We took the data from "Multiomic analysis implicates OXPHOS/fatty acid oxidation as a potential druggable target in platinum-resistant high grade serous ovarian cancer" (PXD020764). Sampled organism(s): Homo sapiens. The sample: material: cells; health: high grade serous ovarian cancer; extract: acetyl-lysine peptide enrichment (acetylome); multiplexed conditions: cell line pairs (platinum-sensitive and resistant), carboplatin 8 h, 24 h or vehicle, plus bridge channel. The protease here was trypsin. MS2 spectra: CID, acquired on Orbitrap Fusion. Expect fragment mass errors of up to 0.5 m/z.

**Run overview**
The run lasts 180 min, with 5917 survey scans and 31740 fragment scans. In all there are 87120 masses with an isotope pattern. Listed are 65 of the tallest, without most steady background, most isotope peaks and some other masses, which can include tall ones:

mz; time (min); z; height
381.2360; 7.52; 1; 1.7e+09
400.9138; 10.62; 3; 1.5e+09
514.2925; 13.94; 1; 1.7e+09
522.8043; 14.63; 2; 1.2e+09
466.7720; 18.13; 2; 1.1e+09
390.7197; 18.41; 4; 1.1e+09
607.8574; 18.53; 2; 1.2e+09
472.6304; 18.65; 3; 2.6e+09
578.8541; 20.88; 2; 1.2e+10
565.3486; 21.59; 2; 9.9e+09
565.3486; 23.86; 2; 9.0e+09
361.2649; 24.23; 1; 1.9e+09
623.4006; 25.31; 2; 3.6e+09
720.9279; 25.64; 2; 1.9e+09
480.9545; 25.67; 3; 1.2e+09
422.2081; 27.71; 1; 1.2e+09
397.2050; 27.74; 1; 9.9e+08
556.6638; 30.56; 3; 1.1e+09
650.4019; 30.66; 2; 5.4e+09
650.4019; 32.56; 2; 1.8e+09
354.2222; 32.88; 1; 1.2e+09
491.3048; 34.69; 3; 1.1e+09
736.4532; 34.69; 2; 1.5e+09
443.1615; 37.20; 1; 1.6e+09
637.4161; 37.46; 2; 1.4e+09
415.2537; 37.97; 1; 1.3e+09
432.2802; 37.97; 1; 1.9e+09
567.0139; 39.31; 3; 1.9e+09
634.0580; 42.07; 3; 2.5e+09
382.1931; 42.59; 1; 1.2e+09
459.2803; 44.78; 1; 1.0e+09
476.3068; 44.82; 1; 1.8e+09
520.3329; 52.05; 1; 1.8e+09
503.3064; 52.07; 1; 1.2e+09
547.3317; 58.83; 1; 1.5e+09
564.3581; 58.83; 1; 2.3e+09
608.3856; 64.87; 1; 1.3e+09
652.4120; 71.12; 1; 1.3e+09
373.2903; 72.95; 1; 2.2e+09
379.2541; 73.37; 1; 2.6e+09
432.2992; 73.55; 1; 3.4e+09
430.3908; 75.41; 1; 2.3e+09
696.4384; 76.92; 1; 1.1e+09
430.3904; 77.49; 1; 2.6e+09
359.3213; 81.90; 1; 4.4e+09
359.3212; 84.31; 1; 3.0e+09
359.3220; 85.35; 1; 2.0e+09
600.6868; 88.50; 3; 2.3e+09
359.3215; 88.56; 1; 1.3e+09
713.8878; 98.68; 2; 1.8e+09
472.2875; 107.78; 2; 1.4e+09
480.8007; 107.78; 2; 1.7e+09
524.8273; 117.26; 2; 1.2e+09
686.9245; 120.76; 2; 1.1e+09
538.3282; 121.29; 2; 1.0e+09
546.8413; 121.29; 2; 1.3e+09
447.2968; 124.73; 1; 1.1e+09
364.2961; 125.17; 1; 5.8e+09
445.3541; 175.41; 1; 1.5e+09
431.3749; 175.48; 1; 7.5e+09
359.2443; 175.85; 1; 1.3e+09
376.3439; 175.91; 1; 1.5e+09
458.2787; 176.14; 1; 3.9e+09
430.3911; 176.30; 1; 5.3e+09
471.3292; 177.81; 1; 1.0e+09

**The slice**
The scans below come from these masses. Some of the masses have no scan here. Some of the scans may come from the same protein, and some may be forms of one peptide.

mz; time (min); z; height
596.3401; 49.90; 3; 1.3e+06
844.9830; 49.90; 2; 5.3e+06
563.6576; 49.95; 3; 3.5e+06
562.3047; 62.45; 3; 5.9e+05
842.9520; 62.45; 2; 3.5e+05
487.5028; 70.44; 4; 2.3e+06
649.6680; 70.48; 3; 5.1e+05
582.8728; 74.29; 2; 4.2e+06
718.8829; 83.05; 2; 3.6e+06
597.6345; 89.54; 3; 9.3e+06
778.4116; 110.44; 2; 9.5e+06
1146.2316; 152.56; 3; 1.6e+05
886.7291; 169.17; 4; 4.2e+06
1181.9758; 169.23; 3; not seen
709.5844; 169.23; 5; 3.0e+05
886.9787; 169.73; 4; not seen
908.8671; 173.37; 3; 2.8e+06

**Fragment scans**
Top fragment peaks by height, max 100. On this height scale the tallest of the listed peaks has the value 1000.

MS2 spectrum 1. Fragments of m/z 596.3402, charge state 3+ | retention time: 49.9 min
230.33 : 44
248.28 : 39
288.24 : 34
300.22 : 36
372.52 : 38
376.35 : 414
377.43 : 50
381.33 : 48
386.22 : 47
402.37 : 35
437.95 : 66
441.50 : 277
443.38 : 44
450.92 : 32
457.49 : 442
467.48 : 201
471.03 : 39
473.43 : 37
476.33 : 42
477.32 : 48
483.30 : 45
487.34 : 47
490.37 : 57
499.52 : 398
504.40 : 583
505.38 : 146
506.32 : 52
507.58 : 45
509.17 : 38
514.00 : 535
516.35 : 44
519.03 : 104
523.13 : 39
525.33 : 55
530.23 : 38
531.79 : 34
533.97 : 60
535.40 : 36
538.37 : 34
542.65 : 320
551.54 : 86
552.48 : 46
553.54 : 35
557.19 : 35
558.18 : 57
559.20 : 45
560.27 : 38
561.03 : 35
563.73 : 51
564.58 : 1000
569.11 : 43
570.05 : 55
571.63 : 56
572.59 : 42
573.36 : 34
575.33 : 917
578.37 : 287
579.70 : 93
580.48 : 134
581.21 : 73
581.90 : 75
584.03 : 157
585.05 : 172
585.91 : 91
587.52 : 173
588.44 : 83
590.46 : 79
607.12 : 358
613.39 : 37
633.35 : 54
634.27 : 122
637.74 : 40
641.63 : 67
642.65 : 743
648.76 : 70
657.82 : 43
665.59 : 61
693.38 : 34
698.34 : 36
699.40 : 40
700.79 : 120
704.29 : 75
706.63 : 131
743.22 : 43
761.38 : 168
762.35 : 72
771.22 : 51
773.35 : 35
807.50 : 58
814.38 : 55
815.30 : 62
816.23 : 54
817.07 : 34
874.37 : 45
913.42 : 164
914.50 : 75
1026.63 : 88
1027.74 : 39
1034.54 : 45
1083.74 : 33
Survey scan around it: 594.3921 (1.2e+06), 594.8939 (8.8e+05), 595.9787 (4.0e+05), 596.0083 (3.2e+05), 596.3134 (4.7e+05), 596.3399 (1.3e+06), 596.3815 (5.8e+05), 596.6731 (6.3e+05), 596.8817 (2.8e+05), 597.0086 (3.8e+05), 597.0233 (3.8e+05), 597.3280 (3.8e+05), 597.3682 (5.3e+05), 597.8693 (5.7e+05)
Peptide: [+229.1629]-PSQSANVLGEAQK[+229.1629]
Confidence: very strong, 99%
Close rivals: none found
Source protein: Immunoglobulin G-binding protein A (spa, P38507, Staphylococcus aureus), a common contaminant
Peak labels: y1 = 376.35, y1 13C = 377.43, b7++ = 457.49, y2 = 504.40, y2 13C = 505.38, b8++ = 514.00, b9++ = 542.65, y3 = 575.33, y9++ = 579.70, b10++ = 607.12, b11++ = 642.65, b12++ = 706.63, y5 = 761.38, y5 13C = 762.35, b7 = 913.42, b7 13C = 914.50, b8 = 1026.63, b8 13C = 1027.74, b9 = 1083.74

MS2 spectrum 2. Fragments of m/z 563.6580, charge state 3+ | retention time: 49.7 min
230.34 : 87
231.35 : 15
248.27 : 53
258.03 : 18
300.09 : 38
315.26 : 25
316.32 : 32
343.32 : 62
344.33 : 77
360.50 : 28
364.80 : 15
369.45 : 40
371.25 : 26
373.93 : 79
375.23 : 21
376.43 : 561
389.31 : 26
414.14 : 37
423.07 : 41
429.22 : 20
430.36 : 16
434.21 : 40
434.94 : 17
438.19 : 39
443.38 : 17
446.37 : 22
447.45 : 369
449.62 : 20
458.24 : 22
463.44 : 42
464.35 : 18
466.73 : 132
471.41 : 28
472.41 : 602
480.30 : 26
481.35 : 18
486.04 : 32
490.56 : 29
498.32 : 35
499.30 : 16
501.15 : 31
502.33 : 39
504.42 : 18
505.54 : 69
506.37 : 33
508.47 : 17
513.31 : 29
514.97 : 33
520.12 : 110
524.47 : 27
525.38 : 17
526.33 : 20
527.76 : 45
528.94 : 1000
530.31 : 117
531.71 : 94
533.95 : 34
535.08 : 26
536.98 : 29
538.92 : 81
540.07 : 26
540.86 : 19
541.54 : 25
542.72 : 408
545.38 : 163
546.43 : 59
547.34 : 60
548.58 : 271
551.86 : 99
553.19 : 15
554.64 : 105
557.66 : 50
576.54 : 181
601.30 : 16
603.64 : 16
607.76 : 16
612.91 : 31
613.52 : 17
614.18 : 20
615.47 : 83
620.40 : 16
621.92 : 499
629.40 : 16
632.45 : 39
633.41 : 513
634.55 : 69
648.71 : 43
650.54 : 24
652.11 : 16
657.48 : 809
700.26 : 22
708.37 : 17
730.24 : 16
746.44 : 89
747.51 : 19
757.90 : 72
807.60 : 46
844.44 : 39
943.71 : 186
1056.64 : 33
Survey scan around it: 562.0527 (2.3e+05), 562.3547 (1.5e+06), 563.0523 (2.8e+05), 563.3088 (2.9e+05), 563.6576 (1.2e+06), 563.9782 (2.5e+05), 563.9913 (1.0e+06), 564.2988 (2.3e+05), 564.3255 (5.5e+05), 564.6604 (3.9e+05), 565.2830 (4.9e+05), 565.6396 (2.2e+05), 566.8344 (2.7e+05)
Peptide: [+229.1629]-PSQSTNVLGEAK[+229.1629]
Confidence: very strong, 99%
Close rivals: none found
Source protein: Immunoglobulin G-binding protein A (spa, P38507, Staphylococcus aureus), a common contaminant
Peak labels: y1 = 376.43, y2 = 447.45, b7++ = 472.41, b8-H2O++ = 520.12, b3-H2O = 524.47, b8++ = 528.94, b3 = 542.72, b9-H2O++ = 548.58, y3 = 576.54, y4-H2O = 615.47, b10++ = 621.92, y4 = 633.41, y4 13C = 634.55, b11++ = 657.48, y5 = 746.44, y5 13C = 747.51, b6 = 844.44, b7 = 943.71, b8 = 1056.64

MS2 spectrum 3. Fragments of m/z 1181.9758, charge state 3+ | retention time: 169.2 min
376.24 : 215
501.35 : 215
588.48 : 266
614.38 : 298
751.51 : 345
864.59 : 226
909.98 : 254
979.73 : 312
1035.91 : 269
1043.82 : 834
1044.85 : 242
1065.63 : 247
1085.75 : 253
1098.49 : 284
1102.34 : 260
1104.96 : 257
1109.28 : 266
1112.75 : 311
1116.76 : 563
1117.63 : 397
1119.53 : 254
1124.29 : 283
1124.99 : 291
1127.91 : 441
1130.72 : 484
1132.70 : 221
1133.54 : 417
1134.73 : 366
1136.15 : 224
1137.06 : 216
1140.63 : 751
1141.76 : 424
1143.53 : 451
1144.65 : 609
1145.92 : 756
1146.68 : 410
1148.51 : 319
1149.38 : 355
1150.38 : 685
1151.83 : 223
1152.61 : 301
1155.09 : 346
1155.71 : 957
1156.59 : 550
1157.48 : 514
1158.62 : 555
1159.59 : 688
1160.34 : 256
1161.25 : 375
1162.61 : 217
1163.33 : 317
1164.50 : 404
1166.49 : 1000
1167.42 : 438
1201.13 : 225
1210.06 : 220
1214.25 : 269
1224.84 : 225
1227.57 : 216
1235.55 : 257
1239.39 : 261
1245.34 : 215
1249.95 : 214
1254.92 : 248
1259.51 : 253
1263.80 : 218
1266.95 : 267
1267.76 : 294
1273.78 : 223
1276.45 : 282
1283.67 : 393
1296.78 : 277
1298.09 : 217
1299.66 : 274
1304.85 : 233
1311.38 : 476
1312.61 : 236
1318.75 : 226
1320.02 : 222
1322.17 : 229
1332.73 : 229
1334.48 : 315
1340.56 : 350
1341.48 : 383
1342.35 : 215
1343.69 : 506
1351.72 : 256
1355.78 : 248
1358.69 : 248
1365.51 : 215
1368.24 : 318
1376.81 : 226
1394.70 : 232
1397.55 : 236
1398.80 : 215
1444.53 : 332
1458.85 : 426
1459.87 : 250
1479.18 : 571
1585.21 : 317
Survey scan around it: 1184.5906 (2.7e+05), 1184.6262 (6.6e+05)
Peptide: [+229.1629]-EAALHIFWNFPGIFGNQQQHYLDVIK[+229.1629]
Confidence: very strong, 99%
Close rivals: none found
Source protein: Importin-5 (IPO5, O00410)
Peak labels: y1 = 376.24, b3 = 501.35, y3 = 588.48, b4 = 614.38, b5 = 751.51, b6 = 864.59, y13++ = 909.98, y6 = 979.73, y16++ = 1043.82, y7 = 1116.76, y7 13C = 1117.63, y20++ = 1340.56, y9-NH3 or b21-H2O++ = 1355.78, y21++ = 1397.55, b10 = 1458.85, b10 13C = 1459.87, b23++ = 1479.18, b25++ = 1585.21

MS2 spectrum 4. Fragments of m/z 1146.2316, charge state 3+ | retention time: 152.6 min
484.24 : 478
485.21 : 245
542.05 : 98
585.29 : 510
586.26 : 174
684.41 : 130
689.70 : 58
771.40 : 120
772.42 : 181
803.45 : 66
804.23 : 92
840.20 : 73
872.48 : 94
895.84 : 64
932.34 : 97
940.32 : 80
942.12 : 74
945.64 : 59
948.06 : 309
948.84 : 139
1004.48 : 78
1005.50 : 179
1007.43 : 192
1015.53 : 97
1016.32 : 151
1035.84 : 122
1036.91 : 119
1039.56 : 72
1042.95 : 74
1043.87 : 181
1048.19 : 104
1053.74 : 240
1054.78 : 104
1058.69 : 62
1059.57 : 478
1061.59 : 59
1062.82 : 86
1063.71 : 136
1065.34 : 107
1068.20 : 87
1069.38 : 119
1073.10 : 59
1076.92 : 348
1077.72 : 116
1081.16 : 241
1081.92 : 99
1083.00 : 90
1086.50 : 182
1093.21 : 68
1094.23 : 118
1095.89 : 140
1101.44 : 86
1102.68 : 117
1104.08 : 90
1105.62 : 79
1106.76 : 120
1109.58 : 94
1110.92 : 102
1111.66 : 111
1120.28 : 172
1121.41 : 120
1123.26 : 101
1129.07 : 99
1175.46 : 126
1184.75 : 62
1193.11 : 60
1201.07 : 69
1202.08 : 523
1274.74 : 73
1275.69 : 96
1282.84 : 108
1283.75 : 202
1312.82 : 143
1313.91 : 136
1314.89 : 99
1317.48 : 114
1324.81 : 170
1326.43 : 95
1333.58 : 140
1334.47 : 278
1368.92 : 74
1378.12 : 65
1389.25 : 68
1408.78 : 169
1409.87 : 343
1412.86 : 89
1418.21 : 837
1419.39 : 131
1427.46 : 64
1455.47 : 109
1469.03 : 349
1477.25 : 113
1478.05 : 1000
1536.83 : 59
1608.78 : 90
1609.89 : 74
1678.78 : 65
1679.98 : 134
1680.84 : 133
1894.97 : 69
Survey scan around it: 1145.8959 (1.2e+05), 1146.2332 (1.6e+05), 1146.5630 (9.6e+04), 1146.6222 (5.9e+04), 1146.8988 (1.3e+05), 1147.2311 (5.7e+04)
Peptide: [+229.1629]-NQAFIEMNTEEAAN[+0.9840]TMVNYYTSVTPVLR
Confidence: weak, 40%
Close rivals: [+229.1629]-NQAFIEMN[+0.9840]TEEAANTMVNYYTSVTPVLR (very weak, 20%); [+229.1629]-NQAFIEMNTEEAANTMVNYYTSVTPVLR as its M+1 isotope (very weak, 15%); [+229.1629]-NQAFIEMNTEEAANTMVN[+0.9840]YYTSVTPVLR (very weak, 5%)
Source protein: Polypyrimidine tract-binding protein 1 (PTBP1, P26599)
Peak labels under the best match: y4 = 484.24, y5 = 585.29, y5 13C = 586.26, y6 = 684.41, y7 = 771.40, b5 = 803.45, y8 = 872.48, b6 = 932.34, y17-H2O++ = 942.12, b15++ = 948.06, b16-H2O++ = 1004.48, y18++ = 1015.53, b18++ = 1120.28, y11 = 1312.82, y11 13C = 1313.91, y23++ = 1317.48, b21-H2O++ = 1324.81, b21++ = 1333.58, b24++ = 1477.25, b11 = 1536.83, b13 = 1678.78, b15 = 1894.97

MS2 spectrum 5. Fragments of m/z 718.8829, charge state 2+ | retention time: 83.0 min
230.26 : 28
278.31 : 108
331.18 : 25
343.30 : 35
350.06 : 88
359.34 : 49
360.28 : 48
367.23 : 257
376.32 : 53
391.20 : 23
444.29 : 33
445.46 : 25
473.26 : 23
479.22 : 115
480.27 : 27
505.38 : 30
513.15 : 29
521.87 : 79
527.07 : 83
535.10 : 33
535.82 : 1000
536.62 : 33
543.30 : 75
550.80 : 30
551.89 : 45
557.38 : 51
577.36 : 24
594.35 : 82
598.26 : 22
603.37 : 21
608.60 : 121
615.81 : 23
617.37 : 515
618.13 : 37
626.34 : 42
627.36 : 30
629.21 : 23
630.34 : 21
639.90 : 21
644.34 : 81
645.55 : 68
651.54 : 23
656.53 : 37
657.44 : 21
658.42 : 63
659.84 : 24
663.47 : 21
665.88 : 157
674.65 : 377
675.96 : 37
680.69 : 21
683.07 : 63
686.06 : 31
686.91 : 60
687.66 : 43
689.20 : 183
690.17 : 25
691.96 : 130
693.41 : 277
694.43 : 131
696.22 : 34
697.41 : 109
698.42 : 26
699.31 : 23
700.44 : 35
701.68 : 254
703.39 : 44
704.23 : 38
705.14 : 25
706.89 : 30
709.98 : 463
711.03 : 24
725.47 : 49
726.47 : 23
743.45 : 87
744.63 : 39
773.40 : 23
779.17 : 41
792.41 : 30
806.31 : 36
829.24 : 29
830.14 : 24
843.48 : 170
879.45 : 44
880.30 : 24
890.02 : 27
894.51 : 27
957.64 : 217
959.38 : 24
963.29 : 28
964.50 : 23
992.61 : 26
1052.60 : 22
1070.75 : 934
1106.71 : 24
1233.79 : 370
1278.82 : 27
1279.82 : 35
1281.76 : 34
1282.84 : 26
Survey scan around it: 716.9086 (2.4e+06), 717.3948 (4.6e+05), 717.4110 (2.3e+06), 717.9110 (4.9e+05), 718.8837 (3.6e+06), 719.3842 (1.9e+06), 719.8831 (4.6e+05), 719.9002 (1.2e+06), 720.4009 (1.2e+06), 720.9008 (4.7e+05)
Peptide: [+229.1629]-LSLDGQNIYNA
Confidence: very strong, 99%
Close rivals: none found
Source protein: Polypyrimidine tract-binding protein 1 (PTBP1, P26599)
Peak labels: b1 = 343.30, y3 = 367.23, y5-NH3 = 577.36, y5 = 594.35, b4 = 658.42, b5-H2O = 697.41, b5-H2O 13C = 698.42, precursor-H2O++ = 709.98, b6 = 843.48, y8 = 894.51, b7 = 957.64, b8-H2O = 1052.60, b8 = 1070.75, b9 = 1233.79

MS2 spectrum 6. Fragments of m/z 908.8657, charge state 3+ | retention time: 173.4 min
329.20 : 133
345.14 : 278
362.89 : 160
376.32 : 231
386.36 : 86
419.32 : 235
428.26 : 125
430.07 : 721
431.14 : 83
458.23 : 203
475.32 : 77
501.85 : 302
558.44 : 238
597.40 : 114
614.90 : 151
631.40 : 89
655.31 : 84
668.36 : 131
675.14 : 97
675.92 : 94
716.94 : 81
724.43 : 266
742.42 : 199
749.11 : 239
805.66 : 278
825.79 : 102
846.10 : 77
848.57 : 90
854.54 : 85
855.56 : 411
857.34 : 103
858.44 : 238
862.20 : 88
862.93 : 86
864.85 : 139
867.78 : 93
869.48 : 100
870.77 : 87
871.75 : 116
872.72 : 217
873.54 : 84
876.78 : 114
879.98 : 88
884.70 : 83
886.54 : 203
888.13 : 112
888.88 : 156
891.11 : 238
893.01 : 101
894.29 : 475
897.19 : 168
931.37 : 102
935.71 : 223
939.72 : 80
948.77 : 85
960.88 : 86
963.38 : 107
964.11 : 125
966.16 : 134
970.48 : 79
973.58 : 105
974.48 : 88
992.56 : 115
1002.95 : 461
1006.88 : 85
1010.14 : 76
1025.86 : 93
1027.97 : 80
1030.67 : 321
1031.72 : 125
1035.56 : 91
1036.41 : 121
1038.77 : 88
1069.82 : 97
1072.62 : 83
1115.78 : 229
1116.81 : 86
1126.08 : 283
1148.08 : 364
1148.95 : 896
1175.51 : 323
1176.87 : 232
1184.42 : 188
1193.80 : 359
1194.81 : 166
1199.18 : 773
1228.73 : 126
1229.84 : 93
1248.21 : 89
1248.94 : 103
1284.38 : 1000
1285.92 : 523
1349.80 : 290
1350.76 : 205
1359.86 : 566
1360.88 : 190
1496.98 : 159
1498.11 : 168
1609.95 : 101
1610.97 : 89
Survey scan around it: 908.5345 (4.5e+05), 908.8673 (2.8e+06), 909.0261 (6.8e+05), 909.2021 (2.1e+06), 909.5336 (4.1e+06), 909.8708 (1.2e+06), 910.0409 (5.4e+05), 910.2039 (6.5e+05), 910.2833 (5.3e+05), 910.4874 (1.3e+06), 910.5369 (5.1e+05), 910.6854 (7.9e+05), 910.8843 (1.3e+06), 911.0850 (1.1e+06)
Peptide: [+229.1629]-VTPQSLFILFGVYGDVQRVK[+229.1629]
Confidence: very strong, 99%
Close rivals: none found
Source protein: Polypyrimidine tract-binding protein 1 (PTBP1, P26599)
Peak labels: b1 = 329.20, y1 = 376.32, y5++ or b2 = 430.07, y2 = 475.32, b7++ = 501.85, y3 = 631.40, b4 = 655.31, b11++ = 716.94, b5-H2O = 724.43, b5 = 742.42, y11++ = 749.11, y12++ = 805.66, b6 = 855.56, y5 = 858.44, y13++ = 862.20, b14++ = 876.78, y14++ = 935.71, y6 = 973.58, y7 = 1030.67, y7 13C = 1031.72, y16++ = 1035.56, b17-H2O++ = 1038.77, b8 = 1115.78, b8 13C = 1116.81, y18++ = 1148.08, b19++ = 1175.51, y8 = 1193.80, y8 13C = 1194.81, y19++ = 1199.18, b9 = 1228.73, b9 13C = 1229.84, y10 = 1349.80, y10 13C = 1350.76, y11 = 1496.98, y11 13C = 1498.11, y12 = 1609.95, y12 13C = 1610.97

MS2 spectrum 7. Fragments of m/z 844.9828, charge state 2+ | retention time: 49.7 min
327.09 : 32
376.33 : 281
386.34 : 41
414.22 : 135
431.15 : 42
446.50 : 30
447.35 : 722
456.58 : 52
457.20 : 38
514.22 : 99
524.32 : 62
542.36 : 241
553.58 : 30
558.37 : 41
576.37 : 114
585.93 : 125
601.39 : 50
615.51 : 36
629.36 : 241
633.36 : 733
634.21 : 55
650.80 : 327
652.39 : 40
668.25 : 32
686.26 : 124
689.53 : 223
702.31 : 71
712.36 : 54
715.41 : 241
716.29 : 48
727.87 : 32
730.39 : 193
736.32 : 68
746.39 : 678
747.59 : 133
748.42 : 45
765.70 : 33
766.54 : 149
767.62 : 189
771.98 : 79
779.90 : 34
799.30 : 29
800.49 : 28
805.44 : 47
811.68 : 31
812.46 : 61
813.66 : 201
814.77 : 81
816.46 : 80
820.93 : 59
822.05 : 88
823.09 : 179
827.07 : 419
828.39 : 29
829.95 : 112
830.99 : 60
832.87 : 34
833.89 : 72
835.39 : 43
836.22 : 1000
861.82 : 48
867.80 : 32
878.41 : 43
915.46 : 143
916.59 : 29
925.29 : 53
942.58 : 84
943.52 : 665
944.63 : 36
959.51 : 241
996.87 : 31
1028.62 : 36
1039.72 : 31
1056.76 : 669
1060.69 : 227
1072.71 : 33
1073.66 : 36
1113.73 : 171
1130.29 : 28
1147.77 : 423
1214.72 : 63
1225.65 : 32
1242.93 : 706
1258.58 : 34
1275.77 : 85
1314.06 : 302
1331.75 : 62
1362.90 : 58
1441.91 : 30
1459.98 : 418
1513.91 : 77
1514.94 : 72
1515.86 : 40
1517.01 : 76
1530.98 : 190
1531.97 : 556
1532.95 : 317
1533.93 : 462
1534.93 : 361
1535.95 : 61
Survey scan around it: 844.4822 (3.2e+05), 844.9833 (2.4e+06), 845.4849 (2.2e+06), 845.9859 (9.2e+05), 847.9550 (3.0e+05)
The same neutral mass as scan 2, in a different charge state and at about the same time. Shared peaks include that scan's b3, b7, b8, y1, y2, y3, y4 and y5.
Peptide: [+229.1629]-PSQSTNVLGEAK[+229.1629]
Confidence: very strong, 99%
Close rivals: none found
Source protein: Immunoglobulin G-binding protein A (spa, P38507, Staphylococcus aureus), a common contaminant
Peak labels: y1 = 376.33, a2 = 386.34, b2 = 414.22, y2 = 447.35, a3 = 514.22, b3-H2O = 524.32, b3 = 542.36, y3-H2O = 558.37, y3 = 576.37, a4 = 601.39, y4-H2O = 615.51, b4 = 629.36, y4 = 633.36, y4 13C = 634.21, b5-H2O = 712.36, b5 = 730.39, y5 = 746.39, a6 = 816.46, precursor-H2O++ = 836.22, y7-NH3 = 942.58, b7 = 943.52, b7 13C = 944.63, y7 = 959.51, a8 = 1028.62, b8 = 1056.76, y8 = 1060.69, b9 = 1113.73, y9 = 1147.77, a10 = 1214.72, b10-NH3 = 1225.65, y10 = 1275.77, y11 = 1362.90

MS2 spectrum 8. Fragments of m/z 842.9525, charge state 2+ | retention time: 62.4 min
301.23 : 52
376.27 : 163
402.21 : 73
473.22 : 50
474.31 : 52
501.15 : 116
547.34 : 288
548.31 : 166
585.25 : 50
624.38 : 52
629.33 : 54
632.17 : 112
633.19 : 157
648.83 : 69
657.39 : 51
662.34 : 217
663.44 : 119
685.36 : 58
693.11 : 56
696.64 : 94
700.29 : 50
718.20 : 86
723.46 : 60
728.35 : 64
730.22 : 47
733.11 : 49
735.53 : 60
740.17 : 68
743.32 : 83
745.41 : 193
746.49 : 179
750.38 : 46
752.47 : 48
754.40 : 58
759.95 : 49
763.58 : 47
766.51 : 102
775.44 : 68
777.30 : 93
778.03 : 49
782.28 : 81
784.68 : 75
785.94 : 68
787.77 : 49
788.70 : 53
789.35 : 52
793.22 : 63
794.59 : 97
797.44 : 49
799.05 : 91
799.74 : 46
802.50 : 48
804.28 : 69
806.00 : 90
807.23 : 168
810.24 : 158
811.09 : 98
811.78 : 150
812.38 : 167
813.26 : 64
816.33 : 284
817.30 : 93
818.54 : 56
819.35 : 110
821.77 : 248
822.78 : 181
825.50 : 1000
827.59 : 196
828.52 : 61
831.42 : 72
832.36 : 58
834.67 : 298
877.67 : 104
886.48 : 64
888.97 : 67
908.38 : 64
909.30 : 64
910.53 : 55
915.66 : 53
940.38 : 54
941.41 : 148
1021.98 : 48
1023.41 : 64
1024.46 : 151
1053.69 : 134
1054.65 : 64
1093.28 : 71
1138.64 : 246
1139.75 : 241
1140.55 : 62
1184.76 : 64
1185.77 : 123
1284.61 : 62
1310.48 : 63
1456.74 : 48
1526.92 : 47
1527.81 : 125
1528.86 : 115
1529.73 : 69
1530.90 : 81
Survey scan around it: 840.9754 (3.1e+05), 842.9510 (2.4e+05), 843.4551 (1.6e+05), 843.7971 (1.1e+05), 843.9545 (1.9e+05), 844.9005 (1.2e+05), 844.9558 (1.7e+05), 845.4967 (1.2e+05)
Peptide: [+229.1629]-ATVMLYDDGNK[+229.1629]
Confidence: very strong, 99%
Close rivals: none found
Source protein: Vasodilator-stimulated phosphoprotein (VASP, P50552)
Peak labels: b1 = 301.23, y1 = 376.27, b2 = 402.21, y3 = 547.34, y4 = 662.34, y4 13C = 663.44, b5 = 745.41, y5 = 777.30, b6 = 908.38, y6 = 940.38, b7 = 1023.41, y7 = 1053.69, y7 13C = 1054.65, b8 = 1138.64

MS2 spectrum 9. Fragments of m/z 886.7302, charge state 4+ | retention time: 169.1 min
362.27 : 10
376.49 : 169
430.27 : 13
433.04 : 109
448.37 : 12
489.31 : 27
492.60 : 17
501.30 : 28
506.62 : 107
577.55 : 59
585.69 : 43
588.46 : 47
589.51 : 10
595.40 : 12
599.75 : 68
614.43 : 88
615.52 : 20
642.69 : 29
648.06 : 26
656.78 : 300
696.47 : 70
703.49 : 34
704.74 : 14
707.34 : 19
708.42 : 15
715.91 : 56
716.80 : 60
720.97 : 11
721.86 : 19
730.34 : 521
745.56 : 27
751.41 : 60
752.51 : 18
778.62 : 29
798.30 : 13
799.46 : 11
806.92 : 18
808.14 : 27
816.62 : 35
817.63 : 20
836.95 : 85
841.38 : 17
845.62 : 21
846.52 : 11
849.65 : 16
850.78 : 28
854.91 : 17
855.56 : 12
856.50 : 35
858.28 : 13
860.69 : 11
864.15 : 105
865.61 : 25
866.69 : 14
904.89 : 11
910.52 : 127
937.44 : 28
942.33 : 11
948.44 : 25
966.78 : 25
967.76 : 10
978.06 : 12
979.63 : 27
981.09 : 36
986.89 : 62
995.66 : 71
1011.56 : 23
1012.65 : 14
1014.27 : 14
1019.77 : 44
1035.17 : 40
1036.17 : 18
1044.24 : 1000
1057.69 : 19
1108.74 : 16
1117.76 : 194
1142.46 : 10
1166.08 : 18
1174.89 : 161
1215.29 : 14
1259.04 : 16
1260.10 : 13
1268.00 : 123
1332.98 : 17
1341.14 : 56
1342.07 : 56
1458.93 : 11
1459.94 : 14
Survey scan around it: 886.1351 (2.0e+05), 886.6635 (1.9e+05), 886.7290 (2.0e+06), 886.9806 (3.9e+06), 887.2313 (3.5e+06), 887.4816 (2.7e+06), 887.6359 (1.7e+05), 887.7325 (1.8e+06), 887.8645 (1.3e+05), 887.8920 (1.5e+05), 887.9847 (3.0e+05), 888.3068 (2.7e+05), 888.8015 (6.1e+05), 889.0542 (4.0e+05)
The same neutral mass as scan 3, in a different charge state and at about the same time. Recurring here: that scan's b3, b4, b5, y3 and y6.
Peptide: [+229.1629]-EAALHIFWNFPGIFGNQQQHYLDVIK[+229.1629]
Confidence: very strong, 99%
Close rivals: none found
Source protein: Importin-5 (IPO5, O00410)
Peak labels: y1 or b5++ = 376.49, b6++ = 433.04, y2 = 489.31, b3 = 501.30, b7++ = 506.62, y3 = 588.46, y3 13C = 589.51, b4 = 614.43, b4 13C = 615.52, b9++ = 656.78, y4 = 703.49, b10++ = 730.34, b5 = 751.41, b5 13C = 752.51, b11++ = 778.62, y11++ = 808.14, y5 = 816.62, y5 13C = 817.63, y12++ = 836.95, y14++ = 966.78, y6 = 979.63, b7 = 1011.56, b7 13C = 1012.65

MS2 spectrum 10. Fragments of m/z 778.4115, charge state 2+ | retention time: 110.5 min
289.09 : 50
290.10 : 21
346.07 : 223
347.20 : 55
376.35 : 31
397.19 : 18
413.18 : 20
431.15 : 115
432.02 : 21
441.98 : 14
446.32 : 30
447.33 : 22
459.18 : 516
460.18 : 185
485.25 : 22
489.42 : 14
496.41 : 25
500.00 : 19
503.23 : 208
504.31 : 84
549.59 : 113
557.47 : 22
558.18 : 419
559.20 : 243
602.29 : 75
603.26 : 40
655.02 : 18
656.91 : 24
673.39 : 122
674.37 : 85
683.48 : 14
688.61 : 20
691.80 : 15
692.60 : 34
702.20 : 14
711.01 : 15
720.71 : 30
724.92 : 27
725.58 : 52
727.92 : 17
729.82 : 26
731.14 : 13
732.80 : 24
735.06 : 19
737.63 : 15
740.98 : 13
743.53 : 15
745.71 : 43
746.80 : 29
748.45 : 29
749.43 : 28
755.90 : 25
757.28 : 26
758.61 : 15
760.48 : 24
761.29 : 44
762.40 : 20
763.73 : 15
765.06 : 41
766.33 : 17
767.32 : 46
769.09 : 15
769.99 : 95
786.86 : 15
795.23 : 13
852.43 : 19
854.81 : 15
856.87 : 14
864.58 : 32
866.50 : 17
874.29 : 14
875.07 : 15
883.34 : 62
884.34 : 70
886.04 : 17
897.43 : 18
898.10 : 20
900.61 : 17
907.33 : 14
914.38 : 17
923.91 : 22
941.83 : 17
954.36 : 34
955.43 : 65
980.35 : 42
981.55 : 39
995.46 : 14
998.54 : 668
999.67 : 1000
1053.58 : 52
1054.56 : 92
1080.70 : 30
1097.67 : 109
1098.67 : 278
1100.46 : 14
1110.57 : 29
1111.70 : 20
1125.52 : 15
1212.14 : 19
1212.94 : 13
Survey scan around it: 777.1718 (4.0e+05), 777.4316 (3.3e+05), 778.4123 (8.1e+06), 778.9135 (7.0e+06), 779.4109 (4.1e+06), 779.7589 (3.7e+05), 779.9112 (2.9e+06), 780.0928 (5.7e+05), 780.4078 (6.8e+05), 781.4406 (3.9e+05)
Peptide: [+42.0106]-MDGIVPDIAVGTK[+42.0106]R
Confidence: very strong, 99%
Close rivals: none found
Source protein: Polypyrimidine tract-binding protein 1 (PTBP1, P26599)
Peak labels: b2 = 289.09, b3 = 346.07, a4 = 431.15, y3 = 446.32, b4 = 459.18, b4 13C = 460.18, y4-H2O = 485.25, y4 = 503.23, y4 13C = 504.31, y10++ = 549.59, b5 = 558.18, y5 = 602.29, y6 = 673.39, b8 = 883.34, b9 = 954.36, y9 = 998.54, b10 = 1053.58, y10 = 1097.67, b11 = 1110.57, b11 13C = 1111.70

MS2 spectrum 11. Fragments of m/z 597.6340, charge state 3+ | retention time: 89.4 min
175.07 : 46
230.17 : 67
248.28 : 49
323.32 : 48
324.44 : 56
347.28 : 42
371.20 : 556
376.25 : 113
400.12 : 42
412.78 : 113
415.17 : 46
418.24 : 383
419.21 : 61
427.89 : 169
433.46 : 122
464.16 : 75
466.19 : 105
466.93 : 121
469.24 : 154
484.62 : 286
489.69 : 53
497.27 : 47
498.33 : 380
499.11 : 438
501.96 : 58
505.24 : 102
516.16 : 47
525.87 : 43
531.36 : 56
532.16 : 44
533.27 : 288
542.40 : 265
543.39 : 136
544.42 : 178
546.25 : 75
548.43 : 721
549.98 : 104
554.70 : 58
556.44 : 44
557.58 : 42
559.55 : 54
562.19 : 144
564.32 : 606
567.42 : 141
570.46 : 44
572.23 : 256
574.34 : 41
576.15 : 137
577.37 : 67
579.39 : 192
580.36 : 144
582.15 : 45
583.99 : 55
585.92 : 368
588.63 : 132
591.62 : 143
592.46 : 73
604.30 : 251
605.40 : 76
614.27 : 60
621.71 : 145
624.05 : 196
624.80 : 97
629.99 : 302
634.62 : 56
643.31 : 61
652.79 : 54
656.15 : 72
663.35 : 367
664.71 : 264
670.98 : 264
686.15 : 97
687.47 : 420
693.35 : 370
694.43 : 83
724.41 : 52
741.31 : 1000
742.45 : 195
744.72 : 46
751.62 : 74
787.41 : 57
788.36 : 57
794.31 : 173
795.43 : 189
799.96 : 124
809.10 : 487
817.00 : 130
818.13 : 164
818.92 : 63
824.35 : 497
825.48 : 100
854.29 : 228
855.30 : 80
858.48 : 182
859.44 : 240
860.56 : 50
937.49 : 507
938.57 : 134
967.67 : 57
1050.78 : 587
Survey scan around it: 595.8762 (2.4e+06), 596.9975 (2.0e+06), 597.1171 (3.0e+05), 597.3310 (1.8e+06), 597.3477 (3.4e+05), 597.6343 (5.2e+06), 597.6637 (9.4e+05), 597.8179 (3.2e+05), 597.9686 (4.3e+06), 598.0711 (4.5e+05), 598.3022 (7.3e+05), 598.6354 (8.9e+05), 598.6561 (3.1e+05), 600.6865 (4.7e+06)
Peptide: [+229.1629]-NAFMMLIHADQDR
Confidence: very strong, 99%
Close rivals: none found
Source protein: Coatomer subunit beta (COPB1, P53618)
Peak labels: y1 = 175.07, y6++ = 371.20, b2 = 415.17, y3 = 418.24, y3 13C = 419.21, y7++ = 427.89, b6++ = 469.24, b7++ = 525.87, y4 = 533.27, y9++ = 549.98, b3 = 562.19, precursor-H2O+++ = 591.62, y5 = 604.30, y5 13C = 605.40, b9++ = 629.99, b10++ = 687.47, b4 = 693.35, b4 13C = 694.43, y6 = 741.31, y6 13C = 742.45, b12-H2O++ = 799.96, b12++ = 809.10, b5 = 824.35, b5 13C = 825.48, y7 = 854.29, y7 13C = 855.30, b6 = 937.49, b6 13C = 938.57

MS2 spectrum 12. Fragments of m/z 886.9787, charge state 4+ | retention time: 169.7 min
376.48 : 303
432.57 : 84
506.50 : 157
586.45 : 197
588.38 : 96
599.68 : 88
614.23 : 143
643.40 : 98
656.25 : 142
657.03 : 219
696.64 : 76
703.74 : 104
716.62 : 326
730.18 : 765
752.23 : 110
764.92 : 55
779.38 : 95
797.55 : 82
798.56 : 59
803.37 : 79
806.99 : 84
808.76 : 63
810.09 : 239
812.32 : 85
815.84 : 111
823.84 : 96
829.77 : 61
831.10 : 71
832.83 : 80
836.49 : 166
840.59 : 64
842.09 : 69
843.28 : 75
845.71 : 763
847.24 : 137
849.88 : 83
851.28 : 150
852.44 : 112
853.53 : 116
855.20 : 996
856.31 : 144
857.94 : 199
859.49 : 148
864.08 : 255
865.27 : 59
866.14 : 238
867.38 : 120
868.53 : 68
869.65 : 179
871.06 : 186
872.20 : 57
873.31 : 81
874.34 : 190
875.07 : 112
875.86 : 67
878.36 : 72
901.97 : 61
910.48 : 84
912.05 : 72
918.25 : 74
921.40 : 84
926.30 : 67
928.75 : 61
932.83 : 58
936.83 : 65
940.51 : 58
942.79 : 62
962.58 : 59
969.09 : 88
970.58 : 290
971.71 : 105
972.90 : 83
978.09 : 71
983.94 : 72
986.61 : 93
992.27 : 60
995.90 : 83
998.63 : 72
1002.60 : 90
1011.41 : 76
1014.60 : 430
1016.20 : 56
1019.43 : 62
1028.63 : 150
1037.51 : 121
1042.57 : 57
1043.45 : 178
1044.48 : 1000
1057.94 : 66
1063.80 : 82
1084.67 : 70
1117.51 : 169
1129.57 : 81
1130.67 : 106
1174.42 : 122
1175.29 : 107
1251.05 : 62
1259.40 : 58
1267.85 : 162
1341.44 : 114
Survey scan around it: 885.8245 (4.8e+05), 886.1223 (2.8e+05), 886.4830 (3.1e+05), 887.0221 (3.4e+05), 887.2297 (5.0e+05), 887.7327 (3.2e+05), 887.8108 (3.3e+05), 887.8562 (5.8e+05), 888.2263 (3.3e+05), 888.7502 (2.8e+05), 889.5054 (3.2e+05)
Peptide: [+229.1629]-EAALHIFWNFPGIFGNQQQHYLDVIK[+229.1629] as its M+1 isotope
Confidence: weak, 40%
Close rivals: [+229.1629]-EAALHIFWNFPGIFGNQQQ[+0.9840]HYLDVIK[+229.1629] (very weak, 15%); [+229.1629]-EAALHIFWNFPGIFGNQQ[+0.9840]QHYLDVIK[+229.1629] (very weak, 10%); [+229.1629]-EAALHIFWNFPGIFGN[+0.9840]QQQHYLDVIK[+229.1629] (very weak, 10%)
Source protein: Importin-5 (IPO5, O00410), if the peptide is right
Peak labels under the best match: y1 or b5++ = 376.48, b7++ = 506.50, y3 = 588.38, b4 = 614.23, b10++ = 730.18, b12++ = 806.99, y12++ or a6 = 836.49, y13++ or b21+++ = 910.48, y6-NH3 = 962.58, b7 = 1011.41, y16++ = 1043.45, y17++ = 1117.51, y18++ = 1174.42

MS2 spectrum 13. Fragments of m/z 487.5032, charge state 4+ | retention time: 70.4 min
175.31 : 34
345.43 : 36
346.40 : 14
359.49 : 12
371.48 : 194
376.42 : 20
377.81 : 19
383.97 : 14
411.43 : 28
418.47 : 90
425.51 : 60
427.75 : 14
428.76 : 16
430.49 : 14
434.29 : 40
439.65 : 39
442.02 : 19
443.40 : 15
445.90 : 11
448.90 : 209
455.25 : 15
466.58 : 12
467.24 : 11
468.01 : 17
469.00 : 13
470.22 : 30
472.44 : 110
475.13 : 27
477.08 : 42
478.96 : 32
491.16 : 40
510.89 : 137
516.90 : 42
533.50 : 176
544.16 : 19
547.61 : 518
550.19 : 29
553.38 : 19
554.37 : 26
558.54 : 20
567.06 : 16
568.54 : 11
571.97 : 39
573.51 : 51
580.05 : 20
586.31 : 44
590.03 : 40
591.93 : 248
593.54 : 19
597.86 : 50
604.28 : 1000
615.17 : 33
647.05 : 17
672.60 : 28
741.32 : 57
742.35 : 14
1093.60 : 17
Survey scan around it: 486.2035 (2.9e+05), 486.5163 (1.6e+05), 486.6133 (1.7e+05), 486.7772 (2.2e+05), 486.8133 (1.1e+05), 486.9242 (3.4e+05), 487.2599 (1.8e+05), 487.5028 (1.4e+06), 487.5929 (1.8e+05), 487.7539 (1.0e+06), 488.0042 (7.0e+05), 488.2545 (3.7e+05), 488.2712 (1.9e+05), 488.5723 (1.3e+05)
Relative to scan 11, this peptide measures about 156.10 Da heavier. Recurring here: that scan's y1, y3, y4, y6, y6++ and y9++. Moved by the same mass, divided by the ion's charge: that scan's b6++ to 547.61 (b7++ here).
Peptide: [+229.1629]-RNAFMMLIHADQDR
Confidence: very strong, 99%
Close rivals: none found
Source protein: Coatomer subunit beta (COPB1, P53618)
Peak labels: y1 = 175.31, y6++ = 371.48, y3 = 418.47, b5++ = 425.51, b9+++ = 448.90, a2 = 472.44, b6++ = 491.16, b11+++ = 510.89, y4 = 533.50, b7++ = 547.61, y9++ = 550.19, b13+++ = 591.93, b8++ or y5 = 604.28, b9++ = 672.60, y6 = 741.32, y6 13C = 742.35

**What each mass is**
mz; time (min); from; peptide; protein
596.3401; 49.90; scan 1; [+229.1629]-PSQSANVLGEAQK[+229.1629]; spa of Staphylococcus aureus, a contaminant
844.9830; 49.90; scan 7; [+229.1629]-PSQSTNVLGEAK[+229.1629]; spa of Staphylococcus aureus, a contaminant
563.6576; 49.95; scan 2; [+229.1629]-PSQSTNVLGEAK[+229.1629]; spa of Staphylococcus aureus, a contaminant
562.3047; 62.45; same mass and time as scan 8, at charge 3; [+229.1629]-ATVMLYDDGNK[+229.1629]; VASP
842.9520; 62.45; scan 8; [+229.1629]-ATVMLYDDGNK[+229.1629]; VASP
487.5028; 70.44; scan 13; [+229.1629]-RNAFMMLIHADQDR; COPB1
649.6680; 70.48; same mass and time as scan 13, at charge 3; [+229.1629]-RNAFMMLIHADQDR; COPB1
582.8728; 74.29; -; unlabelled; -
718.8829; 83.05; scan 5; [+229.1629]-LSLDGQNIYNA; PTBP1
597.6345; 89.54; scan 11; [+229.1629]-NAFMMLIHADQDR; COPB1
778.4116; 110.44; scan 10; [+42.0106]-MDGIVPDIAVGTK[+42.0106]R; PTBP1
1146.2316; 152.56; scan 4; [+229.1629]-NQAFIEMNTEEAAN[+0.9840]TMVNYYTSVTPVLR (modification uncertain); PTBP1
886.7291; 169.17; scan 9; [+229.1629]-EAALHIFWNFPGIFGNQQQHYLDVIK[+229.1629]; IPO5
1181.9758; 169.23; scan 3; [+229.1629]-EAALHIFWNFPGIFGNQQQHYLDVIK[+229.1629]; IPO5
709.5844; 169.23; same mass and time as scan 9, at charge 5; [+229.1629]-EAALHIFWNFPGIFGNQQQHYLDVIK[+229.1629]; IPO5
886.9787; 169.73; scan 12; [+229.1629]-EAALHIFWNFPGIFGNQQQHYLDVIK[+229.1629] as its M+1 isotope (only a guess); IPO5, if the peptide is right
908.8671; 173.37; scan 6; [+229.1629]-VTPQSLFILFGVYGDVQRVK[+229.1629]; PTBP1

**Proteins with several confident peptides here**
- Scans 1, 2 and 7: 2 peptides of Immunoglobulin G-binding protein A (spa, P38507, Staphylococcus aureus), a common contaminant. These scans cover residues 72-84 and 133-144 of its 508 residues.
- Scans 4, 5, 6 and 10: 4 peptides of Polypyrimidine tract-binding protein 1 (PTBP1, P26599). These scans cover residues 1-14, 95-122, 239-249 and 375-394 of its 557 residues.
- Scans 11 and 13: 2 peptides of Coatomer subunit beta (COPB1, P53618). These scans cover residues 191-204 of its 953 residues.